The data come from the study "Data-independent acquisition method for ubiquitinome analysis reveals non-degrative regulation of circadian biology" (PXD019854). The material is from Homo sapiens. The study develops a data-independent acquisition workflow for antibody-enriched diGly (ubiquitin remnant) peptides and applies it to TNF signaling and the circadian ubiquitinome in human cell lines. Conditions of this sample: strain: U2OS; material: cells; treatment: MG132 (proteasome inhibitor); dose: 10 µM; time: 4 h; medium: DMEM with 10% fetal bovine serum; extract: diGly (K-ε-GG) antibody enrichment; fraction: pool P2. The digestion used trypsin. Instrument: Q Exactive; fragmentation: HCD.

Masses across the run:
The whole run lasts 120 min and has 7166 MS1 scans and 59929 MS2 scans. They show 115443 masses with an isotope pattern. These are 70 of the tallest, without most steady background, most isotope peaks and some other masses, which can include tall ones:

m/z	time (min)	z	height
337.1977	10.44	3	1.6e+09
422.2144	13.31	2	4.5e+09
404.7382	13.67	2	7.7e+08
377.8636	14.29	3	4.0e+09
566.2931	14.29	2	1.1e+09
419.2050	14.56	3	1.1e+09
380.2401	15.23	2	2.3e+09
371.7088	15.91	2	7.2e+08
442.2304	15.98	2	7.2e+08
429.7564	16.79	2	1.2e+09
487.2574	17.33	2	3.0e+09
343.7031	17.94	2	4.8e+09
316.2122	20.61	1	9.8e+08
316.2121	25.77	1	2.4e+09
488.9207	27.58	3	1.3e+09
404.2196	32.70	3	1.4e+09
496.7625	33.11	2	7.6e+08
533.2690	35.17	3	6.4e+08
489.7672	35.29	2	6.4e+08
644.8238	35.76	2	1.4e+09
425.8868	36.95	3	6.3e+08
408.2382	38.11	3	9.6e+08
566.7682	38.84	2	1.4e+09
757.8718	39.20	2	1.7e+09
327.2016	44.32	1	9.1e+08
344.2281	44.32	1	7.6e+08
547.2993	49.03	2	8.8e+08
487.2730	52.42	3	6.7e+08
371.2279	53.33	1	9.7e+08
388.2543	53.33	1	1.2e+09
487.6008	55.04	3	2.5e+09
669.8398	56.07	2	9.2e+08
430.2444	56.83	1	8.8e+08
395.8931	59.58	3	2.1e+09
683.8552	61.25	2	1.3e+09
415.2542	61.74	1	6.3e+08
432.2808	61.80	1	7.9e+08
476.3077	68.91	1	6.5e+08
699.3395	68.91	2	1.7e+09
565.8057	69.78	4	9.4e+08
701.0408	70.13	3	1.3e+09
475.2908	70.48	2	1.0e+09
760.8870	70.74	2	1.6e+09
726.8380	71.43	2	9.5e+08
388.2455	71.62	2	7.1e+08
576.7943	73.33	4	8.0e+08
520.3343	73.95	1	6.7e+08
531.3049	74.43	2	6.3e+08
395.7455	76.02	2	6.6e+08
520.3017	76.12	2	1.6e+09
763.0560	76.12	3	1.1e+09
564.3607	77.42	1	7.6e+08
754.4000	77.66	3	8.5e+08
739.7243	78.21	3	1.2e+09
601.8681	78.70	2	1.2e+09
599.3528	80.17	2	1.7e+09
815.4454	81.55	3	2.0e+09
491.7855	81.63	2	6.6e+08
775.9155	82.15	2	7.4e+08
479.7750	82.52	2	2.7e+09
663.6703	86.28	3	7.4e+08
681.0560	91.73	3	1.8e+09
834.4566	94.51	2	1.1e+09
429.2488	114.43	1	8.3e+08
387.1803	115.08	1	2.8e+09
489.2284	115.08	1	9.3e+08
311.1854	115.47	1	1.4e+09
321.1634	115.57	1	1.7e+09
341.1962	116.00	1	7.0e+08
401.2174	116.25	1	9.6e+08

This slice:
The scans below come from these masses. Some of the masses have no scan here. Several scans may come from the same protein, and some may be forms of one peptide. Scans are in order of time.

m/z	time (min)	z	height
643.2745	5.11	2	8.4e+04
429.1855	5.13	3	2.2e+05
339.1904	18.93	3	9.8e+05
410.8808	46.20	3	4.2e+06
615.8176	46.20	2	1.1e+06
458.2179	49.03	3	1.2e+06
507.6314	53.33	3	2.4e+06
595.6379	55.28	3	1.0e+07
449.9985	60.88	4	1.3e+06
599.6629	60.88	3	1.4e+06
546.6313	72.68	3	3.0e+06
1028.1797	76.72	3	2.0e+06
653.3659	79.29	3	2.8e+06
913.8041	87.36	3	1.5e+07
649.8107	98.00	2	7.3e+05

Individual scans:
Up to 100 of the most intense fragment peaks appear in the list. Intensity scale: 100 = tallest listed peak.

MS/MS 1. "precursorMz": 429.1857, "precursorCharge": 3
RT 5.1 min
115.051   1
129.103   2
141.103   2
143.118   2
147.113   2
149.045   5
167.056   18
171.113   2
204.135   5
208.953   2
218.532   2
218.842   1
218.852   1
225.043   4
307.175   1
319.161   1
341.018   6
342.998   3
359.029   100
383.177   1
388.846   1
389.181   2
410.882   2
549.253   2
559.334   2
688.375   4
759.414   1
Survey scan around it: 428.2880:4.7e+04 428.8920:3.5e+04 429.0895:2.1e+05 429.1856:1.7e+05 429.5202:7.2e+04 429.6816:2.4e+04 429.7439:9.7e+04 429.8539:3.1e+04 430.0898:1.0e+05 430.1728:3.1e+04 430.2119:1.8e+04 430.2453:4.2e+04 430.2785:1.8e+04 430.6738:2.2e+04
Fragment annotation: 147.113 [y1 +K]; 204.135 [y2 +G]; 319.161 [y3 +D]; 549.253 [y5 +TE]; 129.103 [y1-H2O]
Proposed peptide: M(+15.99)AEM(+15.99)K(+114.04)TEDGK
Certainty: 0.90
Could also be: none close

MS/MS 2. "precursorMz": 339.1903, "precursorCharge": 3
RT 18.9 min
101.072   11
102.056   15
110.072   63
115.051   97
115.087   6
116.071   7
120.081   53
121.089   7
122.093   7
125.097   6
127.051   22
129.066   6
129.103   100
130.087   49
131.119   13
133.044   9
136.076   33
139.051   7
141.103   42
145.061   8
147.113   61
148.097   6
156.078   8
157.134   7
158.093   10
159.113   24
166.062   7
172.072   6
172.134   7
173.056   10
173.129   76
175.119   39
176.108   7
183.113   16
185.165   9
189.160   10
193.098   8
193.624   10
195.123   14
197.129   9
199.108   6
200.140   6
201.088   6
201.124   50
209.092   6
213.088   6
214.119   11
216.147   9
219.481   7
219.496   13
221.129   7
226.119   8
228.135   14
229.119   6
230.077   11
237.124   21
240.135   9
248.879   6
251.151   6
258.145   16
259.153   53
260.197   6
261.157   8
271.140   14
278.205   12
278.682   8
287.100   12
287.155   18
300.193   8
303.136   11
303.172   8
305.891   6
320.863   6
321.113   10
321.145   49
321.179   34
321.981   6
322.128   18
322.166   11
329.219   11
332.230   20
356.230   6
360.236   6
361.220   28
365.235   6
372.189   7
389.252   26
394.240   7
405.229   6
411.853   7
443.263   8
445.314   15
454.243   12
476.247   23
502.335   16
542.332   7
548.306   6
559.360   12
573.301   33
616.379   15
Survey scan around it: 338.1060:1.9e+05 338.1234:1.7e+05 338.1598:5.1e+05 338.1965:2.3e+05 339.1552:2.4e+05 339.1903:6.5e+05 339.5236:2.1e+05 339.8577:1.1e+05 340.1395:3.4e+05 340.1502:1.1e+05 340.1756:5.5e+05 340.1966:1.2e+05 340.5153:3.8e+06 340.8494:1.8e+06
Fragment annotation: 147.113 [y1 +K]; 389.252 [y2 +K(+114.04)]; 502.335 [y3 +L]; 616.379 [y4 +N]; 365.235 [y5++ +L]; 115.051 [b2 +GG]; 172.072 [b3 +G]; 287.100 [b4 +D]; 129.103 [y1-H2O]; 130.087 [y1-NH3]
Proposed peptide: GGGDLNLK(+114.04)K
Certainty: 0.99
Could also be: none close

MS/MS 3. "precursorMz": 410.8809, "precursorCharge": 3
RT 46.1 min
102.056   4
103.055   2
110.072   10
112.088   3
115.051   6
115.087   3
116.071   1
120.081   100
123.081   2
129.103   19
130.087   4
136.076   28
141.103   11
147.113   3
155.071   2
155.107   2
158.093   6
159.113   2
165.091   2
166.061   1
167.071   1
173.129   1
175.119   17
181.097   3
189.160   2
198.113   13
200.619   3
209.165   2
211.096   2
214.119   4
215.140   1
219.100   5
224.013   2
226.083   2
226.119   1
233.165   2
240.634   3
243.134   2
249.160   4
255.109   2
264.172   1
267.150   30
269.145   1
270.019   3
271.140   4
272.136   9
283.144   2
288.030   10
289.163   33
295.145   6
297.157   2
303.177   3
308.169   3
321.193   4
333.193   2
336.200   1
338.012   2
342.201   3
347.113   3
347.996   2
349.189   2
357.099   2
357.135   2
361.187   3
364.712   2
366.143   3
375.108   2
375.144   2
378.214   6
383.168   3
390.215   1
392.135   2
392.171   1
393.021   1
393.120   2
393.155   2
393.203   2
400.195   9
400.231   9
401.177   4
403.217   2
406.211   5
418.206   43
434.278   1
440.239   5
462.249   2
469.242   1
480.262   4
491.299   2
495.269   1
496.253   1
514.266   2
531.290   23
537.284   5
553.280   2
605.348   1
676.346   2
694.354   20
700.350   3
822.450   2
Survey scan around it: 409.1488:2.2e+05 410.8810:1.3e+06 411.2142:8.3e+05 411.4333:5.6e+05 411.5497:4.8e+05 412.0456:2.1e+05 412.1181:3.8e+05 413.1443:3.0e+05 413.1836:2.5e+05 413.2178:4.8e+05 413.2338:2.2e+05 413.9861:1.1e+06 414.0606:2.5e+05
Fragment annotation: 175.119 [y1 +R]; 289.163 [y2 +N]; 418.206 [y3 +E]; 531.290 [y4 +I]; 694.354 [y5 +Y]; 295.145 [b2 +FF]; 537.284 [b3 +K(+114.04)]; 269.145 [b3++]; 700.350 [b4 +Y]; 158.093 [y1-NH3]; 272.136 [y2-NH3]; 400.195 [y3-H2O]; 401.177 [y3-NH3]; 514.266 [y4-NH3]; 676.346 [y5-H2O]; 267.150 [a2]; 215.140 [int(IE-CO)]; 243.134 [int(IE)]; 378.214 [int(K(+114.04)Y-CO)]; 390.215 [int(FK(+114.04))]; 406.211 [int(K(+114.04)Y)]; 553.280 [int(FK(+114.04)Y)]; 102.056 [E immonium]; 112.088 [R-NH3 immonium]; 120.081 [F immonium]; 136.076 [Y immonium]
Proposed peptide: FFK(+114.04)YIENR
Certainty: 0.99
Could also be: none close

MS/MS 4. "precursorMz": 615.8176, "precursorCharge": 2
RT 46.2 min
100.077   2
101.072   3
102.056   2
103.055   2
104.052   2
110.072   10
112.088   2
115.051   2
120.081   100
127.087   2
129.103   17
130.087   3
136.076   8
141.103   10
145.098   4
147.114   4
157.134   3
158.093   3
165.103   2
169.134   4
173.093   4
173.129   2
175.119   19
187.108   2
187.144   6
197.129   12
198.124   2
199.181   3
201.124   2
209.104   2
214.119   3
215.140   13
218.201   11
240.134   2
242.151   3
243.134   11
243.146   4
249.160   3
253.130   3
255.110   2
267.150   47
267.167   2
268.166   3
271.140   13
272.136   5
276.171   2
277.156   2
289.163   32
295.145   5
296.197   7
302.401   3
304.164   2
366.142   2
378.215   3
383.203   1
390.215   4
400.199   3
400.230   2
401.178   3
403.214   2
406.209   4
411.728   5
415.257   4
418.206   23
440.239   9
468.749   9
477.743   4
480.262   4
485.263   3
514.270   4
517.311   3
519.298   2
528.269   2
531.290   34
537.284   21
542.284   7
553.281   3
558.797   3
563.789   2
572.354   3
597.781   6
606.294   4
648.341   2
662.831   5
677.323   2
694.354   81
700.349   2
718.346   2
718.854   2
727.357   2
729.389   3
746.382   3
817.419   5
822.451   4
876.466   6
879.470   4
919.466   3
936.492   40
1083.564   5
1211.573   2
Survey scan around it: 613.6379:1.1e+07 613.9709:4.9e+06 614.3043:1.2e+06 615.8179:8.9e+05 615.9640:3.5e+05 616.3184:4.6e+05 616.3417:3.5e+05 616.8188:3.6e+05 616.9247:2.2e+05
The same neutral mass as scan 3, at another charge and at about the same time. The peaks in common include that scan's b2, b3, b4, y1, y2, y3, y4 and y5.
Fragment annotation: 175.119 [y1 +R]; 289.163 [y2 +N]; 418.206 [y3 +E]; 531.290 [y4 +I]; 694.354 [y5 +Y]; 936.492 [y6 +K(+114.04)]; 468.749 [y6++]; 1083.564 [y7 +F]; 542.284 [y7++]; 295.145 [b2 +FF]; 537.284 [b3 +K(+114.04)]; 700.349 [b4 +Y]; 158.093 [y1-NH3]; 272.136 [y2-NH3]; 400.199 [y3-H2O]; 401.178 [y3-NH3]; 677.323 [y5-NH3]; 919.466 [y6-NH3]; 267.150 [a2]; 215.140 [int(IE-CO)]; 243.134 [int(IE)]; 249.160 [int(YI-CO)]; 277.156 [int(YI)]; 378.215 [int(K(+114.04)Y-CO)]; 390.215 [int(FK(+114.04))]; 406.209 [int(K(+114.04)Y)]; 519.298 [int(K(+114.04)YI)]; 553.281 [int(FK(+114.04)Y)]; 648.341 [int(K(+114.04)YIE)]; 102.056 [E immonium]; 112.088 [R-NH3 immonium]; 120.081 [F immonium]; 136.076 [Y immonium]
Proposed peptide: FFK(+114.04)YIENR
Certainty: 0.99
Could also be: none close

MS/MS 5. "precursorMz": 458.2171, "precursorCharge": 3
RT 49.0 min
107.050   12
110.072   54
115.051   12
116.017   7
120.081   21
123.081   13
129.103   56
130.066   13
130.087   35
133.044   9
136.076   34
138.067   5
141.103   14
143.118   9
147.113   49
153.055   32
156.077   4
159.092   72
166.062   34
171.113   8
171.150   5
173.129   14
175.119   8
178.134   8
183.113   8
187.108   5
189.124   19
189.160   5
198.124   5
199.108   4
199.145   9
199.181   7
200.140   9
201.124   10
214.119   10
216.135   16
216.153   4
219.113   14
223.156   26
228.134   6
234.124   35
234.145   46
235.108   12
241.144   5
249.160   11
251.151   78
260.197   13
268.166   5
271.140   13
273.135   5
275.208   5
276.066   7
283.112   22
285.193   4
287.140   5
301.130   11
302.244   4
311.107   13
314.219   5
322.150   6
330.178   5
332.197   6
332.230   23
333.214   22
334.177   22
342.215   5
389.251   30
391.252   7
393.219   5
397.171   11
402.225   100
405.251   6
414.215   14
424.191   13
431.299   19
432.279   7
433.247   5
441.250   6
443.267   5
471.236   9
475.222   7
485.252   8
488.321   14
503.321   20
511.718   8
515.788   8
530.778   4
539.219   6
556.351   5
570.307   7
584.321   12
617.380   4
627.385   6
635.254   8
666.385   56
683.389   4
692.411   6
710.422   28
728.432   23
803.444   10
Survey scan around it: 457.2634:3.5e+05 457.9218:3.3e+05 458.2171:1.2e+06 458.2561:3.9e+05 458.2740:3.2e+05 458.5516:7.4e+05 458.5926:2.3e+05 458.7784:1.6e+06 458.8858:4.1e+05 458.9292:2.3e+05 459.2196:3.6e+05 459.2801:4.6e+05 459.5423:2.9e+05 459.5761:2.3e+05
Fragment annotation: 147.113 [y1 +K]; 389.251 [y2 +K(+114.04)]; 488.321 [y3 +V]; 311.107 [b2 +M(+15.99)Y]; 424.191 [b3 +I]; 539.219 [b4 +D]; 129.103 [y1-H2O]; 130.087 [y1-NH3]; 475.222 [b4-CH4SO]; 635.254 [b5-CH4SO]; 283.112 [a2]; 133.044 [C(cam) immonium]; 136.076 [Y immonium]; 159.092 [W immonium]
Proposed peptide: M(+15.99)YIDC(+57.02)WVK(+114.04)K
Certainty: 0.60
Could also be: none close

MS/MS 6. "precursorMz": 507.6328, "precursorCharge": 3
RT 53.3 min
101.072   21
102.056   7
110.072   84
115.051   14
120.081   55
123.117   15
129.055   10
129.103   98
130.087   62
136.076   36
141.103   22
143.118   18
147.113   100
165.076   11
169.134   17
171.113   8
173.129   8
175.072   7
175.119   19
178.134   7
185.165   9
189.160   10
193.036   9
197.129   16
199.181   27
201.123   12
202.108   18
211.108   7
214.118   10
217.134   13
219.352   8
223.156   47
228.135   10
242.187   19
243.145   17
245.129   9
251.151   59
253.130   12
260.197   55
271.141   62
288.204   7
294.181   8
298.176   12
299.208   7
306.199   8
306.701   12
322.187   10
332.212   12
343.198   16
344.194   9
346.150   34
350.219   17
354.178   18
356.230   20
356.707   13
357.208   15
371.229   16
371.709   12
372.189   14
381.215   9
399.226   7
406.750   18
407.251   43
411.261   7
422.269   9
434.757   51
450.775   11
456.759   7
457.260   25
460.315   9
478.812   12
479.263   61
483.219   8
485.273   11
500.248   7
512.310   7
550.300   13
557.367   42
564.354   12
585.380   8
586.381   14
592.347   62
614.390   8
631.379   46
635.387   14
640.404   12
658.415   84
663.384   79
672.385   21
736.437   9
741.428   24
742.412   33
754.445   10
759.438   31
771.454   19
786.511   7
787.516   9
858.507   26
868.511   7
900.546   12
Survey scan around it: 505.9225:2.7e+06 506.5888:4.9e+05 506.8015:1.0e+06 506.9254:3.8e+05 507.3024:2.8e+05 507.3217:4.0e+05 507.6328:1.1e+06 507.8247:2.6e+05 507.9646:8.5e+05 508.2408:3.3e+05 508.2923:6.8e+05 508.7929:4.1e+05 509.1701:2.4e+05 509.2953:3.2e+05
Fragment annotation: 147.113 [y1 +K]; 260.197 [y2 +L]; 631.379 [y4 +K(+114.04)E]; 759.438 [y5 +Q]; 858.507 [y6 +V]; 251.151 [b2 +HI]; 350.219 [b3 +V]; 479.263 [b4 +E]; 592.347 [b5 +L]; 663.384 [b6 +A]; 129.103 [y1-H2O]; 130.087 [y1-NH3]; 242.187 [y2-H2O]; 371.229 [y3-H2O]; 741.428 [y5-H2O]; 742.412 [y5-NH3]; 371.709 [y5-NH3++]; 456.759 [y7-NH3++]; 332.212 [b3-H2O]; 223.156 [a2]; 564.354 [a5]; 635.387 [a6]; 485.273 [int(K(+114.04)EL)]; 500.248 [int(QK(+114.04)E)]; 101.072 [Q immonium]; 102.056 [E immonium]; 110.072 [H immonium]
Proposed peptide: HIVELAVQK(+114.04)ELK
Certainty: 0.99
Could also be: none close

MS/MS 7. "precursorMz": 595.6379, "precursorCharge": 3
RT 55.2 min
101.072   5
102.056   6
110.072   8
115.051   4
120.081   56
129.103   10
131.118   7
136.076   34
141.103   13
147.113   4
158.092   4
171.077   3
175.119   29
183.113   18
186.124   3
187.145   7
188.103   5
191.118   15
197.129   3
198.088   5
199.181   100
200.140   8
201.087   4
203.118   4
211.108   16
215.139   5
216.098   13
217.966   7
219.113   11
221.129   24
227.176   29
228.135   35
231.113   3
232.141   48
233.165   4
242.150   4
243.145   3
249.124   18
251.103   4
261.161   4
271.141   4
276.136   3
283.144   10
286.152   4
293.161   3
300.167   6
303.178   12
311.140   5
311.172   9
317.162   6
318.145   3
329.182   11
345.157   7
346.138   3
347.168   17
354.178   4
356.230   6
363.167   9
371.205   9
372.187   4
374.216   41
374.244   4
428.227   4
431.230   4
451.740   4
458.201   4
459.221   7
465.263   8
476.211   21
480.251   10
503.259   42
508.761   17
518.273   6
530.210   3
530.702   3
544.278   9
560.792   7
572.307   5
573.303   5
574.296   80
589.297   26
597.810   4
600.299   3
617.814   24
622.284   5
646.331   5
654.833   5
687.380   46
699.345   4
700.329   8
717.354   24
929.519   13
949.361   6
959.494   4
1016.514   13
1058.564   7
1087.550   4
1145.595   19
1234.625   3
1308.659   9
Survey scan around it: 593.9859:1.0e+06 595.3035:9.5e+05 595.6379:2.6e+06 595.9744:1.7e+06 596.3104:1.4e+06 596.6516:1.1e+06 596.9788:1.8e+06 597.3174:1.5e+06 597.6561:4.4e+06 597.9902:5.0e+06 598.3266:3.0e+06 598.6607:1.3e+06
Fragment annotation: 175.119 [y1 +R]; 303.178 [y2 +Q]; 374.216 [y3 +A]; 503.259 [y4 +E]; 574.296 [y5 +A]; 687.380 [y6 +L]; 929.519 [y7 +K(+114.04)]; 465.263 [y7++]; 1058.564 [y8 +E]; 1145.595 [y9 +S]; 573.303 [y9++]; 1308.659 [y10 +Y]; 654.833 [y10++]; 228.135 [b2 +IN]; 329.182 [b3 +T]; 158.092 [y1-NH3]; 286.152 [y2-NH3]; 211.108 [b2-NH3]; 311.172 [b3-H2O]; 459.221 [b4-NH3]; 622.284 [b5-NH3]; 200.140 [a2]; 589.297 [prec-H2O+++]; 188.103 [int(NT-CO)]; 198.088 [int(NT-H2O)]; 201.087 [int(AE)]; 216.098 [int(NT)]; 221.129 [int(TF-CO)]; 231.113 [int(TF-H2O)]; 249.124 [int(TF)]; 251.103 [int(YS)]; 283.144 [int(FY-CO)]; 311.140 [int(FY)]; 345.157 [int(NTF-H2O)]; 354.178 [int(EK(+114.04)-H2O)]; 356.230 [int(K(+114.04)L)]; 363.167 [int(NTF)]; 372.187 [int(EK(+114.04))]; 572.307 [int(SEK(+114.04)L)]; 101.072 [Q immonium]; 102.056 [E immonium]; 120.081 [F immonium]; 136.076 [Y immonium]
Proposed peptide: INTFYSEK(+114.04)LAEAQR at M+1
Certainty: 0.99
Could also be: none close

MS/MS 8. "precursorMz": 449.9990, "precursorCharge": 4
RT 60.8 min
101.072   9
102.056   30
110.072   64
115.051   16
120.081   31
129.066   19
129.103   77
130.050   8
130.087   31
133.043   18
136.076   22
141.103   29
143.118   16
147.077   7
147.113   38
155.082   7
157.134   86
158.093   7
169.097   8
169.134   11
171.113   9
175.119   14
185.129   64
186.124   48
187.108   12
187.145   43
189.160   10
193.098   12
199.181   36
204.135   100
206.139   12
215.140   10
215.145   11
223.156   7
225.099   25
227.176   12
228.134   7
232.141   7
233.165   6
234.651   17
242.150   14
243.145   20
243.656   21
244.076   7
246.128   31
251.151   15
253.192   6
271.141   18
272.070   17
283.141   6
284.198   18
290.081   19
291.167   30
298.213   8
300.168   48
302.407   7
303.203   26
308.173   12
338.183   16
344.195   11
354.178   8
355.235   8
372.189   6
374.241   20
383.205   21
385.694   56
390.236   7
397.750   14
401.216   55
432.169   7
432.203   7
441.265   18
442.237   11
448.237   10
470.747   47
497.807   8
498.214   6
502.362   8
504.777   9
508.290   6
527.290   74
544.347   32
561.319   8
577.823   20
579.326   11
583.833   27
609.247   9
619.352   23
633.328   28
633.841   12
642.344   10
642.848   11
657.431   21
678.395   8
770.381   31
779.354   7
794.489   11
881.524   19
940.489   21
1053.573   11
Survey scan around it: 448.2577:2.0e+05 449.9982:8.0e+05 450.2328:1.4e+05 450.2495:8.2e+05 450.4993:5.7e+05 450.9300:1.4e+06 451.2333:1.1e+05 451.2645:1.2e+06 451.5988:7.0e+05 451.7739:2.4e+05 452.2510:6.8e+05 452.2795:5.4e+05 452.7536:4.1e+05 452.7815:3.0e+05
Fragment annotation: 147.113 [y1 +K]; 204.135 [y2 +G]; 303.203 [y3 +V]; 374.241 [y4 +A]; 544.347 [y6 +GL]; 657.431 [y7 +I]; 794.489 [y8 +H]; 397.750 [y8++]; 881.524 [y9 +S]; 441.265 [y9++]; 497.807 [y10++ +I]; 577.823 [y11++ +C(+57.02)]; 642.344 [y12++ +E]; 300.168 [b2 +GK(+114.04)]; 401.216 [b3 +T]; 129.103 [y1-H2O]; 130.087 [y1-NH3]; 186.124 [y2-H2O]; 187.108 [y2-NH3]; 283.141 [b2-NH3]; 383.205 [b3-H2O]; 228.134 [int(AVG)]; 242.150 [int(GLA)]; 284.198 [int(IGL)]; 308.173 [int(HIG)]; 338.183 [int(ISH)]; 355.235 [int(IGLA)]; 498.214 [int(C(+57.02)ISH)]; 102.056 [E immonium]; 110.072 [H immonium]; 133.043 [C(cam) immonium]; 642.848 [y12++ 13C]
Proposed peptide: GK(+114.04)TIEC(+57.02)ISHIGLAVGK
Certainty: 0.99
Could also be: none close

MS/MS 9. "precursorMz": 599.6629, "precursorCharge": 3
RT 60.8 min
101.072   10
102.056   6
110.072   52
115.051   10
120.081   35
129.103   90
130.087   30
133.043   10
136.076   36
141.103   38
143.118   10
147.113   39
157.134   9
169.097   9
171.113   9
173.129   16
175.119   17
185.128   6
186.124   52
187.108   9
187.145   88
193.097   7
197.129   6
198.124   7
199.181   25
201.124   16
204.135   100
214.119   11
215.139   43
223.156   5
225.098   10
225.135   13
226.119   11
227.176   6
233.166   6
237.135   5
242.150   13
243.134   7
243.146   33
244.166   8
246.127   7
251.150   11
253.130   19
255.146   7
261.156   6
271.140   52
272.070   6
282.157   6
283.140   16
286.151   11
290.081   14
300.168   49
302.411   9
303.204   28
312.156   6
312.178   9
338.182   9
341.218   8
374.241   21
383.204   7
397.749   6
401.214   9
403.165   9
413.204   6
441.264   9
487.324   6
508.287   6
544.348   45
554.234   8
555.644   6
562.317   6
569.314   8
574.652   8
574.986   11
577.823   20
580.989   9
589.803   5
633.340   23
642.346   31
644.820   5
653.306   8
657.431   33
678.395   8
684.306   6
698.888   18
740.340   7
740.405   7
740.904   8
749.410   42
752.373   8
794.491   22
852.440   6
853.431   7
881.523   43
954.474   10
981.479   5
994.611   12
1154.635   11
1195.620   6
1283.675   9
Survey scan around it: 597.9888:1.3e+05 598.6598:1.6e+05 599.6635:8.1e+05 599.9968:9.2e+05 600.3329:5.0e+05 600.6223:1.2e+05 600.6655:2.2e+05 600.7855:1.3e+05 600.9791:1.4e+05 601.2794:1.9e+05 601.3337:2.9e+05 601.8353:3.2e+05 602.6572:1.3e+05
The same neutral mass as scan 8, at another charge and at about the same time. Recurring here: scan 8's y6, y7, y8, y8++, y9, y9++, y11++ and y12++.
Fragment annotation: 147.113 [y1 +K]; 204.135 [y2 +G]; 303.204 [y3 +V]; 374.241 [y4 +A]; 487.324 [y5 +L]; 244.166 [y5++]; 544.348 [y6 +G]; 657.431 [y7 +I]; 794.491 [y8 +H]; 397.749 [y8++]; 881.523 [y9 +S]; 441.264 [y9++]; 994.611 [y10 +I]; 1154.635 [y11 +C(+57.02)]; 577.823 [y11++]; 1283.675 [y12 +E]; 642.346 [y12++]; 698.888 [y13++ +I]; 749.410 [y14++ +T]; 300.168 [b2 +GK(+114.04)]; 401.214 [b3 +T]; 129.103 [y1-H2O]; 130.087 [y1-NH3]; 186.124 [y2-H2O]; 187.108 [y2-NH3]; 569.314 [y11-NH3++]; 633.340 [y12-H2O++]; 740.405 [y14-H2O++]; 740.904 [y14-NH3++]; 282.157 [b2-H2O]; 283.140 [b2-NH3]; 383.204 [b3-H2O]; 143.118 [int(IG-CO)]; 157.134 [int(LA-CO)]; 171.113 [int(IG)]; 173.129 [int(IS-CO)]; 185.128 [int(LA)]; 187.145 [int(TI-CO)]; 197.129 [int(TI-H2O)]; 201.124 [int(IS)]; 215.139 [int(TI)]; 223.156 [int(HI-CO)]; 225.098 [int(SH)]; 242.150 [int(GLA)]; 243.134 [int(IE)]; 251.150 [int(HI)]; 272.070 [int(EC(+57.02)-H2O)]; 290.081 [int(EC(+57.02))]; 338.182 [int(ISH)]; 341.218 [int(GLAV)]; 403.165 [int(IEC(+57.02))]; 102.056 [E immonium]; 110.072 [H immonium]; 133.043 [C(cam) immonium]
Proposed peptide: GK(+114.04)TIEC(+57.02)ISHIGLAVGK
Certainty: 0.99
Could also be: none close

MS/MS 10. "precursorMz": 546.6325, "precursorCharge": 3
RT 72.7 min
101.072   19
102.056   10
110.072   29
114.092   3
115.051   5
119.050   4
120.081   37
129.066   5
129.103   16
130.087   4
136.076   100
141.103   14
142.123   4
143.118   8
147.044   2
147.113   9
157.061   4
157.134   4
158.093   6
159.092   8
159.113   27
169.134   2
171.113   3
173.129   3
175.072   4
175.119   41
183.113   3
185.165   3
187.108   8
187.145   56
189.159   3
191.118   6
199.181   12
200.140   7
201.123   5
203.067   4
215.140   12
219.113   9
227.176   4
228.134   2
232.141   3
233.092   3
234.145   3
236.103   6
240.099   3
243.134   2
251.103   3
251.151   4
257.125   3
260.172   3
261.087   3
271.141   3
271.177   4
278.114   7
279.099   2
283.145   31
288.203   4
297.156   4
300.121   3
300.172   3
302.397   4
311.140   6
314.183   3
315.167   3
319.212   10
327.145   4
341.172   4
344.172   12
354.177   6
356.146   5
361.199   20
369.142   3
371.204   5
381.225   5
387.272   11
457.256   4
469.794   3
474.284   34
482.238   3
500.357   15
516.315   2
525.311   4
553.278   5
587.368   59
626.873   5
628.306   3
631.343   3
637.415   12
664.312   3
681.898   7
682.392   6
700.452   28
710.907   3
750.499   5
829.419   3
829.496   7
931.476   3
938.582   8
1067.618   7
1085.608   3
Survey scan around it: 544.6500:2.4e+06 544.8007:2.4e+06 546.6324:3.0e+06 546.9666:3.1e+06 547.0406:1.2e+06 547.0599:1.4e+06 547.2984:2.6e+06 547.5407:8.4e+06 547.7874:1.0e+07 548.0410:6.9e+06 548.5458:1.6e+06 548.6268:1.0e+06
Fragment annotation: 175.119 [y1 +R]; 361.199 [y2 +W]; 474.284 [y3 +L]; 587.368 [y4 +I]; 700.452 [y5 +I]; 829.496 [y6 +E]; 1085.608 [y8 +QQ]; 311.140 [b2 +YF]; 553.278 [b3 +K(+114.04)]; 341.172 [b4++ +Q]; 158.093 [y1-NH3]; 344.172 [y2-NH3]; 457.256 [y3-NH3]; 664.312 [b4-NH3]; 283.145 [a2]; 199.181 [int(II-CO)]; 215.140 [int(EI-CO)]; 227.176 [int(II)]; 243.134 [int(EI)]; 257.125 [int(QQ)]; 300.172 [int(LW)]; 371.204 [int(K(+114.04)Q)]; 628.306 [int(K(+114.04)QQE)]; 101.072 [Q immonium]; 102.056 [E immonium]; 120.081 [F immonium]; 136.076 [Y immonium]; 159.092 [W immonium]
Proposed peptide: YFK(+114.04)QQEIILWR
Certainty: 0.99
Could also be: none close

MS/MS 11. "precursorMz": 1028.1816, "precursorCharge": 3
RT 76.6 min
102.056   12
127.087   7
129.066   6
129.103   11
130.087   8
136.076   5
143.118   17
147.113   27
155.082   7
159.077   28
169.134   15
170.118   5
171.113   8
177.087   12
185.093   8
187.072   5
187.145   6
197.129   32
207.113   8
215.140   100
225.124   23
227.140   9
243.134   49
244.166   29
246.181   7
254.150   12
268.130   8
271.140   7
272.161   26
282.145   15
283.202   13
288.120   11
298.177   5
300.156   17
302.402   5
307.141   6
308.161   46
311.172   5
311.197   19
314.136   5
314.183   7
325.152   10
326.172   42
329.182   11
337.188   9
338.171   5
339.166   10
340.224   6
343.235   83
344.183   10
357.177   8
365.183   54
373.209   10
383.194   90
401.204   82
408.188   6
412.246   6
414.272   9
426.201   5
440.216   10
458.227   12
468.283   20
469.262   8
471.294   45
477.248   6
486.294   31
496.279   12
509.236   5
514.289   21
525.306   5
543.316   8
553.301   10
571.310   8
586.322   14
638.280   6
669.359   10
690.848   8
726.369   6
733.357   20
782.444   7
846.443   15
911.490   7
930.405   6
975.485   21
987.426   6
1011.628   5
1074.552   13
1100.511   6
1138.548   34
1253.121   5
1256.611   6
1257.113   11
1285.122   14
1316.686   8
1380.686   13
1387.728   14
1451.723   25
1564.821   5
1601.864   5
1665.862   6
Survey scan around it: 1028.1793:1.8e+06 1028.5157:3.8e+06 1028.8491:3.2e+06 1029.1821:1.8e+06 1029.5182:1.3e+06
Fragment annotation: 147.113 [y1 +K]; 246.181 [y2 +V]; 343.235 [y3 +P]; 414.272 [y4 +A]; 471.294 [y5 +G]; 586.322 [y6 +D]; 733.357 [y7 +M(+15.99)]; 846.443 [y8 +I]; 975.485 [y9 +E]; 1138.548 [y10 +Y]; 1380.686 [y11 +K(+114.04)]; 690.848 [y11++]; 1451.723 [y12 +A]; 726.369 [y12++]; 1564.821 [y13 +I]; 1665.862 [y14 +T]; 1256.611 [y22++]; 1285.122 [y23++ +G]; 243.134 [b2 +EI]; 344.183 [b3 +T]; 401.204 [b4 +G]; 514.289 [b5 +I]; 571.310 [b6 +G]; 129.103 [y1-H2O]; 130.087 [y1-NH3]; 669.359 [y7-CH4SO]; 782.444 [y8-CH4SO]; 911.490 [y9-CH4SO]; 1074.552 [y10-CH4SO]; 1316.686 [y11-CH4SO]; 1387.728 [y12-CH4SO]; 1601.864 [y14-CH4SO]; 1253.121 [y23-CH4SO++]; 225.124 [b2-H2O]; 326.172 [b3-H2O]; 383.194 [b4-H2O]; 496.279 [b5-H2O]; 553.301 [b6-H2O]; 102.056 [a1]; 215.140 [a2]; 373.209 [a4]; 486.294 [a5]; 543.316 [a6]; 127.087 [int(GP-CO)]; 129.066 [int(GA)]; 143.118 [int(GI-CO)]; 155.082 [int(GP)]; 159.077 [int(TG)]; 169.134 [int(PV-CO)]; 171.113 [int(GI)]; 185.093 [int(PS)]; 197.129 [int(PV)]; 254.150 [int(ITG-H2O)]; 272.161 [int(ITG)]; 314.183 [int(AK(+114.04))]; 329.182 [int(TGIG)]; 477.248 [int(AK(+114.04)Y)]; 136.076 [Y immonium]; 1257.113 [y22++ 13C]
Proposed peptide: EITGIGPSTTTETETIAK(+114.04)YEIM(+15.99)DGAPVK
Certainty: 0.99
Could also be: none close

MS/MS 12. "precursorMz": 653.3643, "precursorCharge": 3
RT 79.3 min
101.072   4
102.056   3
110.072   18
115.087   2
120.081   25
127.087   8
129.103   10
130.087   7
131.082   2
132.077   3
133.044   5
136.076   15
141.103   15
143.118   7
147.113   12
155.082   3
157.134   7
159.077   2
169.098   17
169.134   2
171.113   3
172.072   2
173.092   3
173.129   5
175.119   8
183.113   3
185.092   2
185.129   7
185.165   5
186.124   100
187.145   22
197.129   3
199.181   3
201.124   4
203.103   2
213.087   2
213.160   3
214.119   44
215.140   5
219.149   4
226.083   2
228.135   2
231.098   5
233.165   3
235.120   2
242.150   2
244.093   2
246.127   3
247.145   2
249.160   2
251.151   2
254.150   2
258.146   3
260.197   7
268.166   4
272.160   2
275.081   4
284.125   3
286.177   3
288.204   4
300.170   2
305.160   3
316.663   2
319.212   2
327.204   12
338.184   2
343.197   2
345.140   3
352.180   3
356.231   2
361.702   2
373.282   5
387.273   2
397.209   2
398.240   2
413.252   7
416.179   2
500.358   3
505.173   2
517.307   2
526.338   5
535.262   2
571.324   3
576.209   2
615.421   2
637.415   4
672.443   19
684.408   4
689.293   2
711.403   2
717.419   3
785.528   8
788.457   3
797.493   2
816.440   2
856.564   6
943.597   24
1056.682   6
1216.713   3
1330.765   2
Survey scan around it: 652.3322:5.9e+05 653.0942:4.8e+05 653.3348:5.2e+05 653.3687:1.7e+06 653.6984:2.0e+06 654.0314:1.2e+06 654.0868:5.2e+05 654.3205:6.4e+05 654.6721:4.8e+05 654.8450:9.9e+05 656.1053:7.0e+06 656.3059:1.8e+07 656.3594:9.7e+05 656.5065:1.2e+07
Fragment annotation: 147.113 [y1 +K]; 260.197 [y2 +L]; 373.282 [y3 +I]; 187.145 [y3++]; 615.421 [y4 +K(+114.04)]; 672.443 [y5 +G]; 785.528 [y6 +I]; 856.564 [y7 +A]; 943.597 [y8 +S]; 1056.682 [y9 +I]; 1216.713 [y10 +C(+57.02)]; 1330.765 [y11 +N]; 816.440 [y14++ +ATE]; 214.119 [b2 +NV]; 327.204 [b3 +I]; 398.240 [b4 +A]; 129.103 [y1-H2O]; 130.087 [y1-NH3]; 186.124 [a2]; 131.082 [int(SA-CO)]; 143.118 [int(IG-CO)]; 155.082 [int(AT-H2O)]; 157.134 [int(IA-CO)]; 159.077 [int(SA)]; 171.113 [int(IG)]; 173.092 [int(AT)]; 173.129 [int(IS-CO)]; 183.113 [int(IS-H2O)]; 185.129 [int(IA)]; 185.165 [int(VI-CO)]; 201.124 [int(IS)]; 203.103 [int(TE-CO)]; 213.087 [int(TE-H2O)]; 213.160 [int(VI)]; 226.083 [int(EN-H2O)]; 231.098 [int(TE)]; 242.150 [int(AIG)]; 244.093 [int(EN)]; 254.150 [int(ISA-H2O)]; 268.166 [int(IAT-H2O)]; 272.160 [int(ISA)]; 275.081 [int(NC(+57.02))]; 286.177 [int(IAT)]; 300.170 [int(GK(+114.04))]; 345.140 [int(TEN)]; 356.231 [int(K(+114.04)I)]; 413.252 [int(IGK(+114.04))]; 416.179 [int(ATEN)]; 505.173 [int(TENC(+57.02))]; 526.338 [int(IGK(+114.04)I)]; 102.056 [E immonium]; 133.044 [C(cam) immonium]
Proposed peptide: NVIATENC(+57.02)ISAIGK(+114.04)ILK
Certainty: 0.99
Could also be: none close

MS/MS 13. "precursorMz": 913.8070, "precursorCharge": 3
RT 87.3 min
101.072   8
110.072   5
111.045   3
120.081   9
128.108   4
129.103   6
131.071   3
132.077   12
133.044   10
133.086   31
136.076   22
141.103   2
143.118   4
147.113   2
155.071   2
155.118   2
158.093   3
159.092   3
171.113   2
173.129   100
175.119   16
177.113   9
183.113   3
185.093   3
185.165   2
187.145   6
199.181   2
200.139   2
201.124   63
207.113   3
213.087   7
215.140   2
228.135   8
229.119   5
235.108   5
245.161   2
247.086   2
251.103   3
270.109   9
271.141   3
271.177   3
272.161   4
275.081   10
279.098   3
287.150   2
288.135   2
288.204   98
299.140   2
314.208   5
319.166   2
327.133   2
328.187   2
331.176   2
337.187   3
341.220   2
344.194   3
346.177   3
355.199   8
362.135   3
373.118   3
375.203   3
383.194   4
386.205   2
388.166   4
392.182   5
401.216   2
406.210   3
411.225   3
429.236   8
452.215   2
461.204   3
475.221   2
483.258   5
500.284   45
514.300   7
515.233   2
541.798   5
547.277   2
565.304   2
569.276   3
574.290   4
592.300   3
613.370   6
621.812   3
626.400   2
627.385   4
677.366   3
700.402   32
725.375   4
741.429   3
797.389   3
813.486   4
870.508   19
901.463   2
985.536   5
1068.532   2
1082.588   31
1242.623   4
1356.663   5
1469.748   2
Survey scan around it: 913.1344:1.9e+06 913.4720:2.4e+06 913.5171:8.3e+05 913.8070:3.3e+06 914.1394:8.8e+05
Fragment annotation: 175.119 [y1 +R]; 288.204 [y2 +L]; 500.284 [y4 +PD]; 613.370 [y5 +I]; 700.402 [y6 +S]; 813.486 [y7 +I]; 870.508 [y8 +G]; 985.536 [y9 +D]; 1082.588 [y10 +P]; 541.798 [y10++]; 1242.623 [y11 +C(+57.02)]; 621.812 [y11++]; 1356.663 [y12 +N]; 1469.748 [y13 +I]; 201.124 [b2 +TV]; 314.208 [b3 +L]; 429.236 [b4 +D]; 592.300 [b5 +Y]; 158.093 [y1-NH3]; 271.177 [y2-NH3]; 386.205 [y3-NH3]; 483.258 [y4-NH3]; 183.113 [b2-H2O]; 411.225 [b4-H2O]; 574.290 [b5-H2O]; 173.129 [a2]; 143.118 [int(GI-CO)]; 171.113 [int(GI)]; 185.093 [int(PD-CO)]; 200.139 [int(IN-CO)]; 213.087 [int(PD)]; 228.135 [int(IN)]; 229.119 [int(LD)]; 247.086 [int(NC(+57.02)-CO)]; 251.103 [int(DY-CO)]; 270.109 [int(PDG)]; 272.161 [int(TGI)]; 275.081 [int(NC(+57.02))]; 279.098 [int(DY)]; 299.140 [int(YY-CO)]; 327.133 [int(YY)]; 328.187 [int(VLD)]; 341.220 [int(IIN)]; 344.194 [int(K(+114.04)T)]; 373.118 [int(C(+57.02)PD)]; 383.194 [int(PDGI)]; 388.166 [int(INC(+57.02))]; 392.182 [int(LDY)]; 401.216 [int(K(+114.04)TG)]; 406.210 [int(YK(+114.04))]; 514.300 [int(K(+114.04)TGI)]; 569.276 [int(YYK(+114.04))]; 133.044 [C(cam) immonium]; 136.076 [Y immonium]
Proposed peptide: TVLDYYK(+114.04)TGIINC(+57.02)PDGISIPDLR at M+2
Certainty: 0.99
Could also be: none close

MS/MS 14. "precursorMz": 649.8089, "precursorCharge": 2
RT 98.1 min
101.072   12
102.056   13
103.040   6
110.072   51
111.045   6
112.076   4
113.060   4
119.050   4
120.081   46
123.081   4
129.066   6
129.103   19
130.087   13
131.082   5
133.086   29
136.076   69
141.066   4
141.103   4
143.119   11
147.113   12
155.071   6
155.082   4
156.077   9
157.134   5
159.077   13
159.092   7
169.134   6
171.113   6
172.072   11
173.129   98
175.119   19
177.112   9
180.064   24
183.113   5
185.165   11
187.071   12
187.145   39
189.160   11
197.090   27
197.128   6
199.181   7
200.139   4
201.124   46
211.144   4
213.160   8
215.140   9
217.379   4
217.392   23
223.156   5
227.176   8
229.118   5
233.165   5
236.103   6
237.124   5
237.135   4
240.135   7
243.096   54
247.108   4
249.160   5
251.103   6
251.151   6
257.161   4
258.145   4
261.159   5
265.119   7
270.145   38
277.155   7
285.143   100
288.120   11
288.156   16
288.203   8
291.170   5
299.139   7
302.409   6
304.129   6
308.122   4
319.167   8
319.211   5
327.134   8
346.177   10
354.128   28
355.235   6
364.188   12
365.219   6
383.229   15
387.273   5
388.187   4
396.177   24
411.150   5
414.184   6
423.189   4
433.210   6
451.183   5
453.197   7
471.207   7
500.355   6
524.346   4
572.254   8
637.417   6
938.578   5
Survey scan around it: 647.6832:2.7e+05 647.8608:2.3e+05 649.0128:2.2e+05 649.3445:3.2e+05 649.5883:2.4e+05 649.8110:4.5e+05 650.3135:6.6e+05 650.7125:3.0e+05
Fragment annotation: nothing assigned
Proposed peptide: none found

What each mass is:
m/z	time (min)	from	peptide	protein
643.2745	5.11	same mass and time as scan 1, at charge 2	M(+15.99)AEM(+15.99)K(+114.04)TEDGK	VPS26A
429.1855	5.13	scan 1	M(+15.99)AEM(+15.99)K(+114.04)TEDGK	VPS26A
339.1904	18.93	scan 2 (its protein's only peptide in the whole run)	GGGDLNLK(+114.04)K	CWC25 (rests on one peptide)
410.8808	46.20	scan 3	FFK(+114.04)YIENR	KCTD20 (or a close relative)
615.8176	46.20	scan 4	FFK(+114.04)YIENR	KCTD20 (or a close relative)
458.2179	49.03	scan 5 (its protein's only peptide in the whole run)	M(+15.99)YIDC(+57.02)WVK(+114.04)K (uncertain)	IFRD1, if the peptide is right (rests on one peptide)
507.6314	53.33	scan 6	HIVELAVQK(+114.04)ELK	RANBP6
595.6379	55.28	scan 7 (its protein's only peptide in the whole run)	INTFYSEK(+114.04)LAEAQR at M+1	XPR1 (rests on one peptide)
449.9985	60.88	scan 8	GK(+114.04)TIEC(+57.02)ISHIGLAVGK	RANBP6
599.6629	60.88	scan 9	GK(+114.04)TIEC(+57.02)ISHIGLAVGK	RANBP6
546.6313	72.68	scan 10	YFK(+114.04)QQEIILWR	VPS26A
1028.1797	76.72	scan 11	EITGIGPSTTTETETIAK(+114.04)YEIM(+15.99)DGAPVK	VPS26A
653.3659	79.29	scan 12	NVIATENC(+57.02)ISAIGK(+114.04)ILK	RANBP6
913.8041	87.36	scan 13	TVLDYYK(+114.04)TGIINC(+57.02)PDGISIPDLR at M+2	KCTD20
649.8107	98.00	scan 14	not assigned	-

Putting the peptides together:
- Scans 1, 10 and 11: 3 peptides of Vacuolar protein sorting-associated protein 26A (VPS26A, O75436). These scans cover residues 26-35, 215-242 and 286-296 of its 327 residues.
- Scans 3, 4 and 13: 2 peptides of BTB/POZ domain-containing protein KCTD20 (KCTD20, Q7Z5Y7). These scans cover residues 177-199 and 295-302 of its 419 residues. 1 of the peptides could also come from a close relative.
- Scans 6, 8, 9 and 12: 3 peptides of Ran-binding protein 6 (RANBP6, O60518). These scans cover residues 548-559, 563-578 and 973-989 of its 1105 residues.